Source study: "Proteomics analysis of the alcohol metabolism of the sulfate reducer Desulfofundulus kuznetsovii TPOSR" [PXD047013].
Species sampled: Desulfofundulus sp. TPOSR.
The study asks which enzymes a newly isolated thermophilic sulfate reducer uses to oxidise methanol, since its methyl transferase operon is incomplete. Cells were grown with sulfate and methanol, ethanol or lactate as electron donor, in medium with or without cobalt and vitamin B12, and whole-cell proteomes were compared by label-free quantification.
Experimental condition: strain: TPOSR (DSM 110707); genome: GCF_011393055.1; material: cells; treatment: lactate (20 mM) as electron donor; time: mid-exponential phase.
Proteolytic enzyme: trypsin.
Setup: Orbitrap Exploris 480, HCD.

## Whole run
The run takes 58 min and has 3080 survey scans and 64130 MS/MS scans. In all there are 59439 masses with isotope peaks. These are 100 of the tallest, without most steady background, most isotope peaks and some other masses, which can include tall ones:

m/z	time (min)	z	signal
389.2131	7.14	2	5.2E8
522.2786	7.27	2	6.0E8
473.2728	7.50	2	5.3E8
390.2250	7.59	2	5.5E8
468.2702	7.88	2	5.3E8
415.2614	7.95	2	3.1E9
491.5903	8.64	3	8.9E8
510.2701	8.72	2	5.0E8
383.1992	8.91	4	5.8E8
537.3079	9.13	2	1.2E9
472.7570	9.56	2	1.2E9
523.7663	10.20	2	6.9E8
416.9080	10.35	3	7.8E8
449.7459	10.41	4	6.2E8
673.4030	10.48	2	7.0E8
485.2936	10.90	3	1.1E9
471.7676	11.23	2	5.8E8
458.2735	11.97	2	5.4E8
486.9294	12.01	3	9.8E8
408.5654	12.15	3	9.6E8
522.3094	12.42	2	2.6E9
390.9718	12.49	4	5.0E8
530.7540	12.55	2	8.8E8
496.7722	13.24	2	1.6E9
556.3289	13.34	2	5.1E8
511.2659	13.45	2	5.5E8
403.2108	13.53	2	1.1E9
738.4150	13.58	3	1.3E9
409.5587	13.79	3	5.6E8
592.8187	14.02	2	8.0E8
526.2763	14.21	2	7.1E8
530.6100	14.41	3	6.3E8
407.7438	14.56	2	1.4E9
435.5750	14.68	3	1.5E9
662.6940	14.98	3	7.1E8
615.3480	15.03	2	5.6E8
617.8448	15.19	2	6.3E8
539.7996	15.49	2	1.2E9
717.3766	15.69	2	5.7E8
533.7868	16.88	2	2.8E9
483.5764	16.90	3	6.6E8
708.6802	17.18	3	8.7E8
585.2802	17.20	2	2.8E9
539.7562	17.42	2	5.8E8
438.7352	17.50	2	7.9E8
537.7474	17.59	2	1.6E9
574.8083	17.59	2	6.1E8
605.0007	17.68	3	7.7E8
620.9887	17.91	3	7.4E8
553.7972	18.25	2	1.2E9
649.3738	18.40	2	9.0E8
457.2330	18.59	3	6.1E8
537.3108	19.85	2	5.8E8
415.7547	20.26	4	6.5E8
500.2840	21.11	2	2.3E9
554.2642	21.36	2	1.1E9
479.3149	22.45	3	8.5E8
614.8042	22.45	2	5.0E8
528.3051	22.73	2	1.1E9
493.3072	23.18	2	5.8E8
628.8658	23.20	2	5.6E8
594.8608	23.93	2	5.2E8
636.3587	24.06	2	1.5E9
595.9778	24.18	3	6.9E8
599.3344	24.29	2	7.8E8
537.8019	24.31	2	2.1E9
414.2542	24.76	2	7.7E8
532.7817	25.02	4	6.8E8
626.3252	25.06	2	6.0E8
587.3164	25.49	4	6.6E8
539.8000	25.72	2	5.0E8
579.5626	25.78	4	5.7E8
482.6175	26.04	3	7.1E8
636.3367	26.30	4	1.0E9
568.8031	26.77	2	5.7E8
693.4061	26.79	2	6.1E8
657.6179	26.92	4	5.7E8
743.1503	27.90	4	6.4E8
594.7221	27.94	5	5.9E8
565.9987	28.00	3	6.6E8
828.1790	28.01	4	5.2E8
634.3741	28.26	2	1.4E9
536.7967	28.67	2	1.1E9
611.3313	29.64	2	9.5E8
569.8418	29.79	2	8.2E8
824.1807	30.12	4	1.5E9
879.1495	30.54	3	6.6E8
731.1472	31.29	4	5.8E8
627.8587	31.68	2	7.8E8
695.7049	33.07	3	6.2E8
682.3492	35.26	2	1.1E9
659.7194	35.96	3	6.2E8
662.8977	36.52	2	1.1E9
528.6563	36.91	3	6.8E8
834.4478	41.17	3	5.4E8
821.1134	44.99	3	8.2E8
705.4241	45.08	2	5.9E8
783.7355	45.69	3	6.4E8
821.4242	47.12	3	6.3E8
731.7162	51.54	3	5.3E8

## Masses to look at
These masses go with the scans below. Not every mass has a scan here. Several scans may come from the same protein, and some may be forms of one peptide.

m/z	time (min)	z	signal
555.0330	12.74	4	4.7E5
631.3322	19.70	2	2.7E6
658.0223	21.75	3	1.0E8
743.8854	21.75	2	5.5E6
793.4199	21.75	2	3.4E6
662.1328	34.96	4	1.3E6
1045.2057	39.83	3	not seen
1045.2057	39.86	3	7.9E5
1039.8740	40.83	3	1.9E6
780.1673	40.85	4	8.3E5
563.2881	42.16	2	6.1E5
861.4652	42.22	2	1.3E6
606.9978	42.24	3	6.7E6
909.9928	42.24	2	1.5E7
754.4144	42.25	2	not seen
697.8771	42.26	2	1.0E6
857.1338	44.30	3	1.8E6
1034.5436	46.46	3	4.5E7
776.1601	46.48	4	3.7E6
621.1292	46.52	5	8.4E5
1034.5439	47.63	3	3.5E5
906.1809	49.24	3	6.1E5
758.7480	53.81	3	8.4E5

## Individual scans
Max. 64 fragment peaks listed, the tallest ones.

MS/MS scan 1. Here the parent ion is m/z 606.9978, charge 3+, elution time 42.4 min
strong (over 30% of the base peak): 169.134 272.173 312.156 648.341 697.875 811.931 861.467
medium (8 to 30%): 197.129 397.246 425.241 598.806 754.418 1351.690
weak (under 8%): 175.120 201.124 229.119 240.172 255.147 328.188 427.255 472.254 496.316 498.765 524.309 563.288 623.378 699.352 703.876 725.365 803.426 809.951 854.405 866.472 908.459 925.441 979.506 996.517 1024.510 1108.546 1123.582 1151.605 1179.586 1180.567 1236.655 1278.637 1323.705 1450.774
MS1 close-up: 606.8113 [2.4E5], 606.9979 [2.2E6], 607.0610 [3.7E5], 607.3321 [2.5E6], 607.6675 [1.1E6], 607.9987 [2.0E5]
Marked peaks:
m/z 811.93: y15^2
m/z 169.13: a2
m/z 648.34: y12^2
m/z 272.17: y2
m/z 697.88: y13^2
m/z 861.47: y16^2
m/z 312.16: b3
m/z 754.42: y14^2
m/z 598.81: y11^2
m/z 425.24: b4
m/z 197.13: b2
m/z 397.25: a4
m/z 498.77: y9^2
m/z 524.31: b5
m/z 563.29: y10^2
m/z 472.25: y4
m/z 328.19: int. VDL
m/z 255.15: y2-NH3
m/z 175.12: y1
m/z 496.32: a5
m/z 1179.59: y11-NH3
m/z 229.12: int. DL
m/z 908.46: y8-NH3
m/z 623.38: b6
m/z 1108.55: y10-NH3
m/z 427.26: int. VDLV
m/z 1278.64: y12-NH3
m/z 201.12: int. DL-CO
m/z 979.51: y9-NH3
m/z 996.52: y9
Best candidate: PVDLVVAEAARPEAEPR
Confidence: 99%
Source protein: Phosphoglycerate kinase (pgk, A0A1M6C497, Desulfofundulus thermosubterraneus)

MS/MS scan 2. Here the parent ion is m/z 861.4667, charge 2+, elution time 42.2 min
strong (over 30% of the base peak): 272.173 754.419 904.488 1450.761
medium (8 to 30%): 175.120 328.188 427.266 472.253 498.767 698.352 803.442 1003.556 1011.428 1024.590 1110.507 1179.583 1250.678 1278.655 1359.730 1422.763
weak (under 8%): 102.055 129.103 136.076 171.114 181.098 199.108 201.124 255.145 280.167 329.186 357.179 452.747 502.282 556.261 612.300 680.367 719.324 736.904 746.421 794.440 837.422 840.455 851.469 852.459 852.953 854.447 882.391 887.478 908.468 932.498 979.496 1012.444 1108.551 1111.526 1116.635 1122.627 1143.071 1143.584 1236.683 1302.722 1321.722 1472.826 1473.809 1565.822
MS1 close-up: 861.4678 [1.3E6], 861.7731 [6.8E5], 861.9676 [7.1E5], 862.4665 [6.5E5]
Relative to scan 1, the neutral mass is about 97.05 Da lighter. The two peak together, so the shorter may have broken off the longer in the ion source. Shared peaks include that scan's y1, y2, y4, y9^2 and y14^2. Moved by the same mass: that scan's b4 to 328.19 (b3 here).
Marked peaks:
m/z 272.17: y2
m/z 1450.76: b14
m/z 754.42: y14^2
m/z 472.25: y4
m/z 1250.68: b12
m/z 328.19: b3
m/z 698.35: y6
m/z 1179.58: y11-NH3
m/z 498.77: y9^2
m/z 175.12: y1
m/z 1278.66: y12-NH3
m/z 1422.76: a14
m/z 1024.59: b10
m/z 255.15: y2-NH3
m/z 1108.55: y10-NH3
m/z 852.95: parent-NH3^2
m/z 171.11: int. VA
m/z 979.50: y9-NH3
m/z 852.46: parent-H2O^2
m/z 102.06: immonium E
m/z 854.45: y7
m/z 908.47: y8-NH3
m/z 837.42: y7-NH3
m/z 1321.72: b13
Best candidate: VDLVVAEAARPEAEPR
Confidence: 99%
Source protein: Phosphoglycerate kinase (pgk, A0A1M6C497, Desulfofundulus thermosubterraneus)

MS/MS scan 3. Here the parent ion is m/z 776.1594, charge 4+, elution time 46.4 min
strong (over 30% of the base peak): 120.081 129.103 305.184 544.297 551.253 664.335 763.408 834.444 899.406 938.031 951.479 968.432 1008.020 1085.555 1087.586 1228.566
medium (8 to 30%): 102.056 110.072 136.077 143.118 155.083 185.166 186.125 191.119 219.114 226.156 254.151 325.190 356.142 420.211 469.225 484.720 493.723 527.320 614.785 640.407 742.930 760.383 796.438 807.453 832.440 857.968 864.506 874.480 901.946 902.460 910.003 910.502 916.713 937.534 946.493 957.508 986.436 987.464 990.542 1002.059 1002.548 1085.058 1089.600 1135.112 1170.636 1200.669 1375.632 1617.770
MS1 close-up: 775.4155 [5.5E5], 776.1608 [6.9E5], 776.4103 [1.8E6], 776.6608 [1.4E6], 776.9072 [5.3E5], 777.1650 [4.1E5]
Marked peaks:
m/z 664.34: y6
m/z 1087.59: y11
m/z 834.44: y8
m/z 544.30: y11^2
m/z 551.25: y5
m/z 1008.02: b20^2
m/z 951.48: b19^2
m/z 763.41: y7
m/z 129.10: y1-H2O
m/z 120.08: immonium F
m/z 1085.56: b22^2 isotope
m/z 899.41: b10
m/z 938.03: y18^2 isotope
m/z 305.18: y3
m/z 968.43: b11-H2O
m/z 1228.57: b13
m/z 420.21: y4
m/z 990.54: y10
m/z 986.44: b11
m/z 254.15: int. PGV
m/z 155.08: int. PG
m/z 484.72: b11-H2O^2
m/z 1002.06: y19^2
m/z 186.13: y2-H2O
m/z 614.79: b13^2
m/z 937.53: y18^2
m/z 356.14: b3
m/z 469.23: b4
m/z 1085.06: b22^2
m/z 901.95: b18^2
m/z 1200.67: y12
m/z 807.45: y16^2
m/z 325.19: int. PGVA
m/z 110.07: immonium H
m/z 742.93: y15^2
m/z 1375.63: b14
m/z 493.72: b11^2
m/z 102.06: immonium E
m/z 1617.77: b16
Best candidate: MSHISTGGGASLEFLEGKVLPGVAVLMDTGK
Confidence: 99%
Source protein: Phosphoglycerate kinase (pgk, A0A1M6C497, Desulfofundulus thermosubterraneus)

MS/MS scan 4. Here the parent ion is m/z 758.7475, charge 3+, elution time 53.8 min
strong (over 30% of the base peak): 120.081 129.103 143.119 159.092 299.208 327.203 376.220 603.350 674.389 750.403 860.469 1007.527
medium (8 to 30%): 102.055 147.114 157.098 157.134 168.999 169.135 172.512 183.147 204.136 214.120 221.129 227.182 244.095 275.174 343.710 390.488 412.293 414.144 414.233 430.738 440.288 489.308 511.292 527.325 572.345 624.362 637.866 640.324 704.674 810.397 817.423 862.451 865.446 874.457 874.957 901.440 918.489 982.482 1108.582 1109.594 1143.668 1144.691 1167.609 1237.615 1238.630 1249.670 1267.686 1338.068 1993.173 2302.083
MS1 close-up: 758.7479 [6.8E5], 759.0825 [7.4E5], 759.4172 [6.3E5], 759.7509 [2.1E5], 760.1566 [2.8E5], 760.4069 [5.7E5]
Marked peaks:
m/z 674.39: y7
m/z 860.47: y8
m/z 120.08: immonium F
m/z 159.09: immonium W
m/z 129.10: a2
m/z 299.21: a4
m/z 603.35: y6
m/z 327.20: b4
m/z 1007.53: y9
m/z 376.22: y4
m/z 214.12: b3
m/z 1109.59: y10 isotope
m/z 204.14: y2
m/z 1108.58: y10
m/z 412.29: a5
m/z 874.96: y17^2 isotope
m/z 275.17: y3
m/z 440.29: b5
m/z 865.45: y17-H2O^2
m/z 157.10: b2
m/z 874.46: y17^2
m/z 1237.62: y11
m/z 1249.67: b14-H2O
m/z 430.74: y8^2
m/z 511.29: int. PVGTGV
m/z 527.33: b6
m/z 1267.69: b14
m/z 817.42: y16-NH3^2
m/z 489.31: y5
m/z 102.06: immonium E
m/z 147.11: y1
m/z 624.36: b7
Best candidate: GVGIISPVGTGVETFWANITAGK
Confidence: 99%
Source protein: 3-oxoacyl-[acyl-carrier-protein] synthase 2 (SAMN02745219_01232, A0A1M6EKQ5, Desulfofundulus thermosubterraneus)

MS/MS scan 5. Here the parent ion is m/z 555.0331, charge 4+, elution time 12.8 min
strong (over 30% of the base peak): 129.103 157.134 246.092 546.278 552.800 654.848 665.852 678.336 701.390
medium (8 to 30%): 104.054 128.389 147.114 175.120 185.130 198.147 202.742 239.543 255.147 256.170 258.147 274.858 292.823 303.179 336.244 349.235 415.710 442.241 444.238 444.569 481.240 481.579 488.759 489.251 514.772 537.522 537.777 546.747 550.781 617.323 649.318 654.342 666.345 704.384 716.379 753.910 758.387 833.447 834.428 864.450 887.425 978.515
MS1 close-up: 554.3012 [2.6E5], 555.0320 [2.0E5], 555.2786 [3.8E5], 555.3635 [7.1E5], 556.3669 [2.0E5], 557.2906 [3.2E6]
Marked peaks:
m/z 678.34: y18^3
m/z 157.13: a2
m/z 665.85: y12^2
m/z 552.80: y10^2
m/z 444.57: y12^3 isotope
m/z 758.39: b7
m/z 617.32: y11^2
m/z 303.18: y3
m/z 175.12: y1
m/z 444.24: y12^3
m/z 887.43: b8
m/z 185.13: b2
m/z 649.32: y17^3
m/z 488.76: y9^2
m/z 550.78: parent-NH3^4
Best candidate: ALSTRNDEPEKASRPFDAGR
Confidence: 90%
Source protein: 3-oxoacyl-[acyl-carrier-protein] synthase 2 (SAMN02745219_01232, A0A1M6EKQ5, Desulfofundulus thermosubterraneus)

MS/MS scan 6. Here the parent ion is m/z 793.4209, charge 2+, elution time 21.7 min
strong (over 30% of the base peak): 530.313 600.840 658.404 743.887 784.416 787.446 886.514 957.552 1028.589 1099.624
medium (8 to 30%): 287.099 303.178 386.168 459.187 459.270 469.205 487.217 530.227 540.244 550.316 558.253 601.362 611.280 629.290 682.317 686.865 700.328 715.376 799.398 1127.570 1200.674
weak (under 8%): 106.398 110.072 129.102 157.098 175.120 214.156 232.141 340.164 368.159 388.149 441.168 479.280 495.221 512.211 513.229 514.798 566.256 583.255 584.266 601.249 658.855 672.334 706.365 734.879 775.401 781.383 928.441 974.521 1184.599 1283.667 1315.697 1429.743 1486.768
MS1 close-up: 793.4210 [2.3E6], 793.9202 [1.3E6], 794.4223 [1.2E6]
Marked peaks:
m/z 1028.59: y11
m/z 957.55: y10
m/z 787.45: y8
m/z 886.51: y9
m/z 743.89: y17^2
m/z 1099.62: y12
m/z 784.42: parent-H2O^2
m/z 658.40: y7
m/z 600.84: y13^2
m/z 715.38: y16^2
m/z 1200.67: y13
m/z 700.33: b9
m/z 459.27: y5
m/z 386.17: b5
m/z 629.29: b8
m/z 303.18: y3
m/z 558.25: b7
m/z 540.24: b7-H2O
m/z 287.10: int. GGGD
m/z 686.87: y15^2
m/z 611.28: b8-H2O
m/z 682.32: b9-H2O
m/z 799.40: b10
m/z 487.22: b6
m/z 1127.57: b13
m/z 469.21: b6-H2O
m/z 550.32: y12^2
m/z 232.14: y2
m/z 1283.67: b15
m/z 1315.70: y14
m/z 928.44: b11
m/z 175.12: y1
m/z 514.80: y11^2
m/z 734.88: y17-H2O^2
m/z 129.10: a2
m/z 157.10: b2
m/z 1184.60: b14
m/z 672.33: a9
m/z 1429.74: y16
m/z 781.38: b10-H2O
m/z 479.28: y10^2
m/z 368.16: b5-H2O
m/z 706.37: b17^2
m/z 1486.77: y17
Best candidate: VGGGDTAAAVEKAGVAGR
Confidence: 99%
Source protein: Phosphoglycerate kinase (pgk, A0A1M6C497, Desulfofundulus thermosubterraneus)

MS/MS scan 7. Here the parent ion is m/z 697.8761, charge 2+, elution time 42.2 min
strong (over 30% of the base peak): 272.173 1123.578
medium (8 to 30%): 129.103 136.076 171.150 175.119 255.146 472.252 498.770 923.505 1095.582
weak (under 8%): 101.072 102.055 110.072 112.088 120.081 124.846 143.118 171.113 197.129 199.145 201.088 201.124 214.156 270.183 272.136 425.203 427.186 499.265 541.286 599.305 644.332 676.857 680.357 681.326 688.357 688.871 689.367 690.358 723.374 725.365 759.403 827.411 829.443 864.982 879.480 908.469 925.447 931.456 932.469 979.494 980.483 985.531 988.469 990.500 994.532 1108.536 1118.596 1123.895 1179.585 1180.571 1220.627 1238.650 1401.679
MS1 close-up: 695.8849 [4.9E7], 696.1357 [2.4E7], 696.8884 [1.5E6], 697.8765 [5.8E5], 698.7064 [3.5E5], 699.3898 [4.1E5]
Against scan 2, this peptide measures about 327.18 Da lighter. Recurring here: that scan's y1, y2, y4 and y9^2. Shifted by that mass: scan 2's b12 to 923.51 (b9 here), b13 to 994.53 (b10 here), b14 to 1123.58 (b11 here).
Marked peaks:
m/z 272.17: y2
m/z 1123.58: b11
m/z 472.25: y4
m/z 1095.58: a11
m/z 175.12: y1
m/z 255.15: y2-NH3
m/z 171.15: a2
m/z 923.51: b9
m/z 498.77: y9^2
m/z 1179.59: y11-NH3
m/z 689.37: parent-NH3^2
m/z 199.15: b2
m/z 979.49: y9-NH3
m/z 201.09: int. AE
m/z 1220.63: b12
m/z 688.87: parent-H2O^2
m/z 908.47: y8-NH3
m/z 994.53: b10
m/z 270.18: b3
m/z 102.06: immonium E
m/z 1108.54: y10-NH3
m/z 427.19: int. PEAE
m/z 112.09: immonium R-NH3
m/z 171.11: int. VA
m/z 681.33: y6-NH3
m/z 143.12: int. VA-CO
Best candidate: VVAEAARPEAEPR
Confidence: 99%
Source protein: Phosphoglycerate kinase (pgk, A0A1M6C497, Desulfofundulus thermosubterraneus)

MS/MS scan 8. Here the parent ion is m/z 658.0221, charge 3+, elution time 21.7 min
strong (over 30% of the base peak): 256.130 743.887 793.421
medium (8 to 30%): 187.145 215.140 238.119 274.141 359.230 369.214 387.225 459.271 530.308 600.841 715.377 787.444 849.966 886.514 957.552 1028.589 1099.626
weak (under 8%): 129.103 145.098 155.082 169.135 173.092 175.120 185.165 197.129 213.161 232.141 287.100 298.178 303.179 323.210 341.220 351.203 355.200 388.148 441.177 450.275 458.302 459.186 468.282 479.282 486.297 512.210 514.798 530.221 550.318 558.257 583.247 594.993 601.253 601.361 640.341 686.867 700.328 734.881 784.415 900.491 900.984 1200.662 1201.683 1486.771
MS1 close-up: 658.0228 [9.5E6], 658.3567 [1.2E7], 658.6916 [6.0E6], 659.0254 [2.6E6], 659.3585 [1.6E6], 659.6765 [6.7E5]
Relative to scan 6, this peptide measures about 386.22 Da heavier. The two peak together, so the shorter may have broken off the longer in the ion source. Recurring here: scan 6's y11^2, y12, y12^2, y13^2, y15^2, y16^2, y17 and y17^2.
Marked peaks:
m/z 743.89: y17^2
m/z 793.42: y18^2
m/z 256.13: b3-H2O
m/z 957.55: y10
m/z 1028.59: y11
m/z 787.44: y8
m/z 715.38: y16^2
m/z 886.51: y9
m/z 369.21: b4-H2O
m/z 187.15: int. TI-CO
m/z 387.23: b4
m/z 530.31: y6
m/z 459.27: y5
m/z 600.84: y13^2
m/z 1099.63: y12
m/z 849.97: y19^2
m/z 274.14: b3
m/z 215.14: int. TI
m/z 359.23: a4
m/z 686.87: y15^2
m/z 173.09: b2
m/z 514.80: y11^2
m/z 734.88: y17-H2O^2
m/z 303.18: y3
m/z 287.10: int. GGGD
m/z 550.32: y12^2
m/z 468.28: b5-H2O
m/z 185.17: int. IV-CO
m/z 175.12: y1
m/z 155.08: b2-H2O
m/z 900.49: y20^2
m/z 145.10: a2
m/z 784.42: y18-H2O^2
m/z 197.13: int. TI-H2O
m/z 479.28: y10^2
m/z 486.30: b5
m/z 458.30: a5
m/z 1486.77: y17
m/z 213.16: int. IV
m/z 232.14: y2
Best candidate: ATTIVGGGDTAAAVEKAGVAGR
Confidence: 99%
Source protein: Phosphoglycerate kinase (pgk, A0A1M6C497, Desulfofundulus thermosubterraneus)

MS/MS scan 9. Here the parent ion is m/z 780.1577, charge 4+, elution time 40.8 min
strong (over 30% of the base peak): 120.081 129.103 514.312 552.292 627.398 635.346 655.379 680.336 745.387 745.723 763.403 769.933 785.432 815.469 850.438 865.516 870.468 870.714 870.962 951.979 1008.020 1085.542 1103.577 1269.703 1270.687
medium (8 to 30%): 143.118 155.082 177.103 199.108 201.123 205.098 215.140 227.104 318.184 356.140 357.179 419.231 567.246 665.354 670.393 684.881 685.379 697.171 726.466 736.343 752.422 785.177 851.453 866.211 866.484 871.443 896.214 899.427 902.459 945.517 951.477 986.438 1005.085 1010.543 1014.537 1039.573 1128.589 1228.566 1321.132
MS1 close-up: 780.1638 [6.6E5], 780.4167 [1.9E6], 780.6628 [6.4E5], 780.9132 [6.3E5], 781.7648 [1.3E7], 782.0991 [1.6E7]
Relative to scan 3, the neutral mass is about 15.99 Da heavier. Shared peaks include that scan's b3, b11, b13, b19^2 and b20^2. Shifted by that mass, divided by the ion's charge: scan 3's y5 to 567.25, y6 to 680.34, y8 to 850.44, y11 to 1103.58, y11^2 to 552.29.
Marked peaks:
m/z 680.34: y6
m/z 129.10: y1-H2O
m/z 1103.58: y11
m/z 850.44: y8
m/z 552.29: y11^2
m/z 951.98: b19^2 isotope
m/z 120.08: immonium F
m/z 1008.02: b20^2
m/z 567.25: y5
m/z 951.48: b19^2
m/z 945.52: y18^2
m/z 356.14: b3
m/z 1228.57: b13
m/z 986.44: b11
Best candidate: MSHISTGGGASLEFLEGKVLPGVAVLM[+15.9949]DTGK
Confidence: 90%
Source protein: Phosphoglycerate kinase (pgk, A0A1M6C497, Desulfofundulus thermosubterraneus)

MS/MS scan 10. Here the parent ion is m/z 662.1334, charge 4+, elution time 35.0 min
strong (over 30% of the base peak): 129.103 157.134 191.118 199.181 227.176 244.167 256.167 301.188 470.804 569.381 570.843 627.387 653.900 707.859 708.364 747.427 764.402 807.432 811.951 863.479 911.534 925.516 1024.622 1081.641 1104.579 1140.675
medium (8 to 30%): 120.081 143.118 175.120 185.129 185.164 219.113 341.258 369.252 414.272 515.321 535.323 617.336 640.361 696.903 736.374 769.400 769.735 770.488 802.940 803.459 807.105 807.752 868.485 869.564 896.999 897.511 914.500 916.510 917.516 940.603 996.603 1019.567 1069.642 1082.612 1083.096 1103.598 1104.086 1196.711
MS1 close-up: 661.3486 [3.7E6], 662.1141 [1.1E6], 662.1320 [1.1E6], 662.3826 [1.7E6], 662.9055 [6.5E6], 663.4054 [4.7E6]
Marked peaks:
m/z 925.52: y16^2
m/z 811.95: y13^2
m/z 256.17: b3
m/z 747.43: y12^2
m/z 129.10: a2
m/z 175.12: y1
m/z 696.90: y11^2
m/z 640.36: y10^2
m/z 897.00: y15^2
m/z 802.94: y13-H2O^2
m/z 916.51: y16-H2O^2
m/z 868.49: y14^2
m/z 617.34: y16^3
m/z 369.25: b4
m/z 341.26: a4
Best candidate: VGVILGSGIGGIETLEEQHQVLLKR
Confidence: 90%
Source protein: 3-oxoacyl-[acyl-carrier-protein] synthase 2 (SAMN02745219_01232, A0A1M6EKQ5, Desulfofundulus thermosubterraneus)

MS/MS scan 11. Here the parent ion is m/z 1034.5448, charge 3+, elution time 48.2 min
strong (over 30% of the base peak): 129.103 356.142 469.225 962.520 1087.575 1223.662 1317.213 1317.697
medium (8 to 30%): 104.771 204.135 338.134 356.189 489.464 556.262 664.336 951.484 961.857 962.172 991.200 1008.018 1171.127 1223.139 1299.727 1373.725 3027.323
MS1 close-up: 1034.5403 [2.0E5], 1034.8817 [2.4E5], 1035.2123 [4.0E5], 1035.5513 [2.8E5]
The same neutral mass as scan 3, at another charge, but 2 min later. Shared peaks include that scan's b3, b4, b19^2, b20^2, y6 and y11.
Marked peaks:
m/z 356.14: b3
m/z 1087.58: y11
m/z 469.23: b4
m/z 129.10: y1-H2O
m/z 1317.21: y27^2
m/z 1008.02: b20^2
m/z 1373.73: y28^2
m/z 951.48: b19^2
m/z 1299.73: y13
m/z 1223.14: y25^2
m/z 664.34: y6
m/z 338.13: b3-H2O
m/z 961.86: y29^3
m/z 556.26: b5
m/z 204.14: y2
Best candidate: MSHISTGGGASLEFLEGKVLPGVAVLMDTGK
Confidence: 90%
Source protein: Phosphoglycerate kinase (pgk, A0A1M6C497, Desulfofundulus thermosubterraneus)

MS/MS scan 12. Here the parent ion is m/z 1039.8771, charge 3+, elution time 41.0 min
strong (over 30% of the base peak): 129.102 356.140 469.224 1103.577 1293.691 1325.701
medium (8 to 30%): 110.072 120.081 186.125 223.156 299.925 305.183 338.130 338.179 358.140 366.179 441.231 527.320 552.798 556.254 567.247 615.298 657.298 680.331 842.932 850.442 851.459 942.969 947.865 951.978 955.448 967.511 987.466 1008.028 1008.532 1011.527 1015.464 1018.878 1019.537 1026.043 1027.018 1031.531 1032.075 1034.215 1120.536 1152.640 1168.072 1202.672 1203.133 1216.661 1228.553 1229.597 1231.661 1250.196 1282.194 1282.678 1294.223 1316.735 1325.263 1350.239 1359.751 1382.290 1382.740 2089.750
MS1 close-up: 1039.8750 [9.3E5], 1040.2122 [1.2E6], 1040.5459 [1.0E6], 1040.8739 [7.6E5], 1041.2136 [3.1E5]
Same neutral mass as scan 9, at another charge and at about the same time. Recurring here: that scan's b3, b13, b20^2, y5, y6, y8 and y11.
Marked peaks:
m/z 356.14: b3
m/z 1103.58: y11
m/z 469.22: b4
m/z 129.10: y1-H2O
m/z 1008.53: b20^2 isotope
m/z 338.13: b3-H2O
m/z 1216.66: y12
m/z 110.07: immonium H
m/z 567.25: y5
m/z 120.08: immonium F
m/z 1228.55: b13
m/z 305.18: y3
m/z 1008.03: b20^2
m/z 556.25: b5
m/z 850.44: y8
m/z 680.33: y6
m/z 441.23: a4
m/z 942.97: b19-NH3^2
m/z 657.30: b6
m/z 186.13: y2-H2O
Best candidate: MSHISTGGGASLEFLEGKVLPGVAVLM[+15.9949]DTGK
Confidence: 90%
Source protein: Phosphoglycerate kinase (pgk, A0A1M6C497, Desulfofundulus thermosubterraneus)

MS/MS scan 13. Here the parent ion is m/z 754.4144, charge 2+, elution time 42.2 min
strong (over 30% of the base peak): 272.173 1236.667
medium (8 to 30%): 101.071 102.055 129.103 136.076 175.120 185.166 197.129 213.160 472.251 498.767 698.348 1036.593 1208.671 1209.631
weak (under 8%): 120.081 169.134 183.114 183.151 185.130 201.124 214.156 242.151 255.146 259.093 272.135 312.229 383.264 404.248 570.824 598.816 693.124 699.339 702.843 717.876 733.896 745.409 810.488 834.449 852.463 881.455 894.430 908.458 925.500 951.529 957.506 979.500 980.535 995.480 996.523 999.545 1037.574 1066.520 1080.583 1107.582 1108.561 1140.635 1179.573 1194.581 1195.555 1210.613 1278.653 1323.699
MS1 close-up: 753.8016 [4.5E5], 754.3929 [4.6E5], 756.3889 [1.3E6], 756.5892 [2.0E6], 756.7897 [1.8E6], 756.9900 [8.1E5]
Against scan 7, the neutral mass is about 113.08 Da heavier. Shared peaks include scan 7's y1, y2, y4 and y9^2. Shifted by that mass: scan 7's b2 to 312.23 (b3 here), b3 to 383.26 (b4 here), b9 to 1036.59 (b10 here), b11 to 1236.67 (b12 here).
Marked peaks:
m/z 272.17: y2
m/z 1236.67: b12
m/z 1036.59: b10
m/z 213.16: b2
m/z 698.35: y6
m/z 1208.67: a12
m/z 185.17: a2
m/z 472.25: y4
m/z 175.12: y1
m/z 102.06: immonium E
m/z 498.77: y9^2
m/z 745.41: parent-H2O^2
m/z 1278.65: y12-NH3
m/z 255.15: y2-NH3
m/z 979.50: y9-NH3
m/z 1179.57: y11-NH3
m/z 810.49: b8
m/z 908.46: y8-NH3
m/z 312.23: b3
m/z 996.52: y9
m/z 925.50: y8
m/z 598.82: y11^2
m/z 383.26: b4
Best candidate: LVVAEAARPEAEPR
Confidence: 99%
Source protein: Phosphoglycerate kinase (pgk, A0A1M6C497, Desulfofundulus thermosubterraneus)

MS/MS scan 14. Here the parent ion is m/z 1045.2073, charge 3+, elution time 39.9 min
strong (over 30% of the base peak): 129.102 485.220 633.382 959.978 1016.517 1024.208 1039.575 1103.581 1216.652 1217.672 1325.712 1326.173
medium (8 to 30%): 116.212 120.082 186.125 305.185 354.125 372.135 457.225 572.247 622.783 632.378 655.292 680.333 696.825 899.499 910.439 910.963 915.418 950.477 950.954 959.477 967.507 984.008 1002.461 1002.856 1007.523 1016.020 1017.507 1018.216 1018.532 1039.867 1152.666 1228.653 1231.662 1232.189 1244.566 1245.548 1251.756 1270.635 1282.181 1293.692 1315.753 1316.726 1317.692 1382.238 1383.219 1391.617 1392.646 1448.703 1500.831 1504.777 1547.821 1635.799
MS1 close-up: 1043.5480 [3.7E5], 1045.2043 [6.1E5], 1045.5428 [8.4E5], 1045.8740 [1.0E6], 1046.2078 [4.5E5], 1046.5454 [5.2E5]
Against scan 12, the neutral mass is about 15.99 Da heavier. The peaks in common include scan 12's y3, y6, y11 and y12. Shifted by that mass, divided by the ion's charge: scan 12's b3 to 372.14, b4 to 485.22, b5 to 572.25, b13 to 1244.57, b20^2 to 1016.02.
Marked peaks:
m/z 1103.58: y11
m/z 1016.52: b20^2 isotope
m/z 129.10: y1-H2O
m/z 485.22: b4
m/z 1216.65: y12
m/z 457.23: a4
m/z 622.78: b13^2
m/z 372.14: b3
m/z 1016.02: b20^2
m/z 1244.57: b13
m/z 1315.75: y13
m/z 959.48: b19^2
m/z 186.13: y2-H2O
m/z 305.19: y3
m/z 680.33: y6
m/z 120.08: immonium F
m/z 572.25: b5
m/z 1152.67: y12-CH4SO
m/z 354.13: b3-H2O
m/z 1391.62: b14
m/z 655.29: b6-H2O
m/z 950.48: b19-H2O^2
m/z 1500.83: y15
m/z 950.95: b19-NH3^2
Best candidate: M[+15.9949]SHISTGGGASLEFLEGKVLPGVAVLM[+15.9949]DTGK
Confidence: 90%
Source protein: Phosphoglycerate kinase (pgk, A0A1M6C497, Desulfofundulus thermosubterraneus)

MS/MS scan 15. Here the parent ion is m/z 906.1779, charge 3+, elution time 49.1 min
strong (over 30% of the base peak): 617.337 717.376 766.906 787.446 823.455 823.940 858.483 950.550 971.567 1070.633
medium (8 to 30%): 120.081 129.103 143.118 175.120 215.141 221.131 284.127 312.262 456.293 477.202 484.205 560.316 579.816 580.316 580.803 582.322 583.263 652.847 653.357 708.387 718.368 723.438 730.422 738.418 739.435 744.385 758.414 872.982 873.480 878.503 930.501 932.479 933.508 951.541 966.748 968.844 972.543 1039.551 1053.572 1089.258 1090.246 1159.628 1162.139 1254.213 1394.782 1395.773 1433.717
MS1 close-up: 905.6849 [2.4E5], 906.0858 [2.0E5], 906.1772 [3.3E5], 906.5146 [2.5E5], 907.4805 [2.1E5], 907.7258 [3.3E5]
Marked peaks:
m/z 787.45: y8
m/z 717.38: b14^2
m/z 617.34: y6
m/z 766.91: b15^2
m/z 858.48: y9
m/z 823.46: b16^2
m/z 971.57: y10
m/z 950.55: b9
m/z 1070.63: y11
m/z 560.32: y5
m/z 730.42: y7
m/z 873.48: b17^2 isotope
m/z 484.21: int. PGEAQ[+0.9840]
m/z 1394.78: y14-NH3
m/z 652.85: b13^2
m/z 933.51: b9-NH3
m/z 175.12: y1
m/z 872.98: b17^2
m/z 215.14: int. TI
m/z 284.13: int. PGE
Best candidate: QGDGLRPLLPGEAQ[+0.9840]VIVLAGLGGNTIR isolated at M+1
Confidence: 85%
Source protein: tRNA (Adenine22-N1)-methyltransferase (SAMN02745219_03361, A0A1M6M861, Desulfofundulus thermosubterraneus)

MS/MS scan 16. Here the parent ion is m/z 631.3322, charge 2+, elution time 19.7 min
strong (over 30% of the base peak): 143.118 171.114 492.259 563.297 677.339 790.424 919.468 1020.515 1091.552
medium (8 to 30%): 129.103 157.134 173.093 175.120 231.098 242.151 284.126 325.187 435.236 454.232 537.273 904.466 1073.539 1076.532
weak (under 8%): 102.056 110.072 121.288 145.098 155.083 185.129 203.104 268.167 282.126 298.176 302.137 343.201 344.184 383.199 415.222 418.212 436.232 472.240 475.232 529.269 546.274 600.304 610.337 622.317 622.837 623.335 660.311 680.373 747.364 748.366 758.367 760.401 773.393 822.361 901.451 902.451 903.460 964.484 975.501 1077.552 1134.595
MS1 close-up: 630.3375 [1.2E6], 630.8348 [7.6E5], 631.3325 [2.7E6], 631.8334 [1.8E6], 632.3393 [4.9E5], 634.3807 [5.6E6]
Marked peaks:
m/z 1091.55: y10
m/z 143.12: a2
m/z 790.42: y7
m/z 171.11: b2
m/z 1020.52: y9
m/z 677.34: y6
m/z 919.47: y8
m/z 492.26: y4
m/z 563.30: y5
m/z 242.15: b3
m/z 173.09: int. AT
m/z 537.27: y10-H2O^2
m/z 435.24: y3
m/z 175.12: y1
m/z 284.13: int. ATE-H2O
m/z 454.23: b5-H2O
m/z 1073.54: y10-H2O
m/z 231.10: int. TE
m/z 325.19: b4-H2O
m/z 145.10: int. AT-CO
m/z 302.14: int. ATE
m/z 660.31: y6-NH3
m/z 155.08: int. GP
m/z 343.20: b4
m/z 415.22: int. ATEL
m/z 902.45: y8-H2O isotope
m/z 102.06: immonium E
m/z 418.21: y3-NH3
m/z 901.45: y8-H2O
m/z 203.10: int. TE-CO
m/z 546.27: y10^2
m/z 475.23: y4-NH3
m/z 773.39: y7-NH3
m/z 472.24: b5
m/z 344.18: int. TEL
Best candidate: AVATELNAGPYR
Confidence: 99%
Source protein: tRNA (Adenine22-N1)-methyltransferase (SAMN02745219_03361, A0A1M6M861, Desulfofundulus thermosubterraneus)

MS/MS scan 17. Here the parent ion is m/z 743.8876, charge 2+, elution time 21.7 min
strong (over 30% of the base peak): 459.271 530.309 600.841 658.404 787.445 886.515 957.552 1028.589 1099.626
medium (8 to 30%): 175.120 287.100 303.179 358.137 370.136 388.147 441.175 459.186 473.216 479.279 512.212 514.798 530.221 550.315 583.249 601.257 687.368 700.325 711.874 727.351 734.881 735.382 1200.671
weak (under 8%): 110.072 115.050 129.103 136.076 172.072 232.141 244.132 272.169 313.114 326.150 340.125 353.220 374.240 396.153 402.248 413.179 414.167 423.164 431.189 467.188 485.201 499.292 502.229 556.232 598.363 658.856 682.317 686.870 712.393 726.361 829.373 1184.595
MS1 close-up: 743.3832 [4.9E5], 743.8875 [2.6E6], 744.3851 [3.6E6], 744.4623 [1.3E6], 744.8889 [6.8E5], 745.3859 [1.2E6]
Compared with scan 6, this peptide measures about 99.07 Da lighter. The two peak together, so the shorter may have broken off the longer in the ion source. Recurring here: scan 6's y10^2, y11, y11^2, y12, y12^2, y13, y13^2 and y15^2. Moved by the same mass: scan 6's b5 to 287.10 (b4 here), b6 to 388.15 (b5 here), b7 to 459.19 (b6 here), b8 to 530.22 (b7 here), b9 to 601.26 (b8 here).
Marked peaks:
m/z 957.55: y10
m/z 1028.59: y11
m/z 787.45: y8
m/z 886.52: y9
m/z 658.40: y7
m/z 530.31: y6
m/z 1099.63: y12
m/z 459.27: y5
m/z 600.84: y13^2
m/z 287.10: b4
m/z 735.38: parent-NH3^2
m/z 530.22: b7
m/z 459.19: b6
m/z 512.21: b7-H2O
m/z 441.18: b6-H2O
m/z 601.26: b8
m/z 514.80: y11^2
m/z 734.88: parent-H2O^2
m/z 583.25: b8-H2O
m/z 303.18: y3
m/z 388.15: b5
m/z 550.32: y12^2
m/z 700.33: b9
m/z 370.14: b5-H2O
m/z 687.37: y15^2 isotope
m/z 175.12: y1
m/z 479.28: y10^2
m/z 1200.67: y13
m/z 232.14: y2
m/z 682.32: b9-H2O
m/z 686.87: y15^2
m/z 502.23: a7
m/z 829.37: b10
m/z 172.07: b3
m/z 431.19: a6
m/z 115.05: b2
m/z 402.25: y4
m/z 244.13: int. TAA
m/z 1184.60: b14
Best candidate: GGGDTAAAVEKAGVAGR
Confidence: 99%
Source protein: Phosphoglycerate kinase (pgk, A0A1M6C497, Desulfofundulus thermosubterraneus)

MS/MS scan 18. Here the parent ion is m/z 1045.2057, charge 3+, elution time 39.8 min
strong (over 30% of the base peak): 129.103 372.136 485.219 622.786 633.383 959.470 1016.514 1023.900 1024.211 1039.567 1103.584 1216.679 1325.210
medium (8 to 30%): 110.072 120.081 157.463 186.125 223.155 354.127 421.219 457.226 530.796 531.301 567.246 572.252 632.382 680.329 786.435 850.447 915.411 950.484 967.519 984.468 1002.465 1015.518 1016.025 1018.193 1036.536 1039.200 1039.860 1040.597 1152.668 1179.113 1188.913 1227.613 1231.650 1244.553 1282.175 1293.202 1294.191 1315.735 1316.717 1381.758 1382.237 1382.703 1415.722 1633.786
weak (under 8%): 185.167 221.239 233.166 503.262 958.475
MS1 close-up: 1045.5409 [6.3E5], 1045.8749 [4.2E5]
Same precursor as scan 14 and at about the same time. Shared peaks include that scan's b5, b13, b13^2, b19^2, b20^2, y6, y11 and y13.
Marked peaks:
m/z 1103.58: y11
m/z 959.47: b19^2
m/z 485.22: b4
m/z 1216.68: y12
m/z 129.10: y1-H2O
m/z 372.14: b3
m/z 1325.21: y27^2
m/z 622.79: b13^2
m/z 1016.03: b20^2
m/z 1315.74: y13
m/z 1244.55: b13
m/z 457.23: a4
m/z 950.48: b19-H2O^2
m/z 110.07: immonium H
m/z 120.08: immonium F
m/z 1381.76: y28^2
m/z 1152.67: y12-CH4SO
m/z 1039.20: parent-H2O^3
m/z 186.13: y2-H2O
m/z 567.25: y5
m/z 1633.79: b16
m/z 786.44: y8-CH4SO
m/z 850.45: y8
m/z 354.13: b3-H2O
m/z 572.25: b5
m/z 915.41: b10
m/z 421.22: b4-CH4SO
m/z 1293.20: y27-CH4SO^2
m/z 680.33: y6
Best candidate: M[+15.9949]SHISTGGGASLEFLEGKVLPGVAVLM[+15.9949]DTGK
Confidence: 90%
Source protein: Phosphoglycerate kinase (pgk, A0A1M6C497, Desulfofundulus thermosubterraneus)

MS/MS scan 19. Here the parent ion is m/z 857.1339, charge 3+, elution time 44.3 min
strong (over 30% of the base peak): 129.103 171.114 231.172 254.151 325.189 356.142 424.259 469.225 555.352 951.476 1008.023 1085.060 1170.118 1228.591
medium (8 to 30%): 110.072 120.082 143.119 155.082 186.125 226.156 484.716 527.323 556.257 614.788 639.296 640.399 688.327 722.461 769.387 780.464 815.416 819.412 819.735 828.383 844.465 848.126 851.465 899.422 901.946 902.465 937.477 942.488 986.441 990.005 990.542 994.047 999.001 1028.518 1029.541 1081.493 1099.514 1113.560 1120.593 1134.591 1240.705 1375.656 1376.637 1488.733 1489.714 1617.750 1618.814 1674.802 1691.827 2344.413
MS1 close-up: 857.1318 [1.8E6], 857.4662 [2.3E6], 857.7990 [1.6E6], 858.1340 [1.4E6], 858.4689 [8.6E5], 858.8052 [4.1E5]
Relative to scan 3, the neutral mass is about 532.23 Da lighter. The peaks in common include that scan's b13, b13^2, b14, b16, b18^2, b19^2, b20^2 and b22^2. Shifted by that mass: that scan's y7 to 231.17 (y2 here), y11 to 555.35 (y6 here).
Marked peaks:
m/z 1008.02: b20^2
m/z 555.35: y6
m/z 951.48: b19^2
m/z 1085.06: b22^2
m/z 1228.59: b13
m/z 469.23: b4
m/z 325.19: int. PGVA
m/z 254.15: int. PGV
m/z 231.17: y2
m/z 356.14: b3
m/z 171.11: int. VA
m/z 424.26: int. PGVAV
m/z 1170.12: b24^2
m/z 143.12: int. VA-CO
m/z 120.08: immonium F
m/z 614.79: b13^2
m/z 155.08: int. PG
m/z 1375.66: b14
m/z 899.42: b10
m/z 986.44: b11
m/z 1488.73: b15
m/z 942.49: b19-H2O^2
m/z 828.38: b9
m/z 556.26: b5
m/z 110.07: immonium H
m/z 901.95: b18^2
m/z 1134.59: b23^2
m/z 688.33: b14^2
m/z 1674.80: b17
m/z 1099.51: b12
m/z 999.00: b20-H2O^2
m/z 851.47: parent-NH3^3
m/z 1617.75: b16
m/z 1081.49: b12-H2O
m/z 186.13: int. GK
m/z 484.72: b11-H2O^2
m/z 639.30: b6-H2O
Best candidate: MSHISTGGGASLEFLEGKVLPGVAVL
Confidence: 99%
Source protein: Phosphoglycerate kinase (pgk, A0A1M6C497, Desulfofundulus thermosubterraneus)

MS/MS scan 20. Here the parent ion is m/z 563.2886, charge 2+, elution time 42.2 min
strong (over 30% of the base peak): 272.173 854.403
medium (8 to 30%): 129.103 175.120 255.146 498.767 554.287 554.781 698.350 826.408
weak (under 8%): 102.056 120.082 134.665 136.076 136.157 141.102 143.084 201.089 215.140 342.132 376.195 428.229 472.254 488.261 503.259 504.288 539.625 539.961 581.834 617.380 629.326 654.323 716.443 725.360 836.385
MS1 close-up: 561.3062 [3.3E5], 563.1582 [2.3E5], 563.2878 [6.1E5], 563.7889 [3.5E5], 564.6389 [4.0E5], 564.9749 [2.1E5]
Compared with scan 7, the neutral mass is about 269.17 Da lighter. The peaks in common include scan 7's y1, y2, y4 and y9^2. Shifted by that mass: that scan's b9 to 654.32 (b6 here), b10 to 725.36 (b7 here), b11 to 854.40 (b8 here).
Marked peaks:
m/z 272.17: y2
m/z 854.40: b8
m/z 554.29: parent-H2O^2
m/z 698.35: y6
m/z 826.41: a8
m/z 498.77: y9^2
m/z 175.12: y1
m/z 255.15: y2-NH3
m/z 428.23: b4
m/z 725.36: b7
m/z 654.32: b6
m/z 472.25: y4
m/z 102.06: a1
m/z 143.08: int. AA
m/z 201.09: b2
Best candidate: EAARPEAEPR
Confidence: 99%
Source protein: Phosphoglycerate kinase (pgk, A0A1M6C497, Desulfofundulus thermosubterraneus)

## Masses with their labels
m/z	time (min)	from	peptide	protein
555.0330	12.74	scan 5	ALSTRNDEPEKASRPFDAGR	3-oxoacyl-[acyl-carrier-protein] synthase 2 (A0A1M6EKQ5)
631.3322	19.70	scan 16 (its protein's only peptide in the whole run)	AVATELNAGPYR	tRNA (Adenine22-N1)-methyltransferase (A0A1M6M861) (rests on one peptide)
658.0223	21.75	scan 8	ATTIVGGGDTAAAVEKAGVAGR	pgk
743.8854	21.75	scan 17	GGGDTAAAVEKAGVAGR	pgk
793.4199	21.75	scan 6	VGGGDTAAAVEKAGVAGR	pgk
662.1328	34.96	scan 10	VGVILGSGIGGIETLEEQHQVLLKR	3-oxoacyl-[acyl-carrier-protein] synthase 2 (A0A1M6EKQ5)
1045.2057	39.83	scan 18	M[+15.9949]SHISTGGGASLEFLEGKVLPGVAVLM[+15.9949]DTGK	pgk
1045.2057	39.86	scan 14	M[+15.9949]SHISTGGGASLEFLEGKVLPGVAVLM[+15.9949]DTGK	pgk
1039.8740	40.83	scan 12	MSHISTGGGASLEFLEGKVLPGVAVLM[+15.9949]DTGK	pgk
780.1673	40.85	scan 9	MSHISTGGGASLEFLEGKVLPGVAVLM[+15.9949]DTGK	pgk
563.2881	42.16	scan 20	EAARPEAEPR	pgk
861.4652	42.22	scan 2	VDLVVAEAARPEAEPR	pgk
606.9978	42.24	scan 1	PVDLVVAEAARPEAEPR	pgk
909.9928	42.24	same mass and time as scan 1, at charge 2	PVDLVVAEAARPEAEPR	pgk
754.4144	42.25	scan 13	LVVAEAARPEAEPR	pgk
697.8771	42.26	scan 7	VVAEAARPEAEPR	pgk
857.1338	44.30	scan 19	MSHISTGGGASLEFLEGKVLPGVAVL	pgk
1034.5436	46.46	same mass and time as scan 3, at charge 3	MSHISTGGGASLEFLEGKVLPGVAVLMDTGK	pgk
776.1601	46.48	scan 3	MSHISTGGGASLEFLEGKVLPGVAVLMDTGK	pgk
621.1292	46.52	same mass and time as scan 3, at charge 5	MSHISTGGGASLEFLEGKVLPGVAVLMDTGK	pgk
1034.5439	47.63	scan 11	MSHISTGGGASLEFLEGKVLPGVAVLMDTGK	pgk
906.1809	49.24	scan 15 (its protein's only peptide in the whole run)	QGDGLRPLLPGEAQ[+0.9840]VIVLAGLGGNTIR isolated at M+1	tRNA (Adenine22-N1)-methyltransferase (A0A1M6M861) (rests on one peptide)
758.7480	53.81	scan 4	GVGIISPVGTGVETFWANITAGK	3-oxoacyl-[acyl-carrier-protein] synthase 2 (A0A1M6EKQ5)

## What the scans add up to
- Scans 1, 2, 3, 6, 7, 8, 9, 11, 12, 13, 14, 17, 18, 19 and 20: 10 peptides of Phosphoglycerate kinase (pgk, A0A1M6C497, Desulfofundulus thermosubterraneus). These scans cover residues 263-279 and 343-395 of its 395 residues.
- Scans 4, 5 and 10: 3 peptides of 3-oxoacyl-[acyl-carrier-protein] synthase 2 (SAMN02745219_01232, A0A1M6EKQ5, Desulfofundulus thermosubterraneus). These scans cover residues 9-31, 100-124 and 207-226 of its 411 residues.
- Scans 15 and 16: 2 peptides of tRNA (Adenine22-N1)-methyltransferase (SAMN02745219_03361, A0A1M6M861, Desulfofundulus thermosubterraneus). These scans cover residues 43-54 and 73-99 of its 230 residues.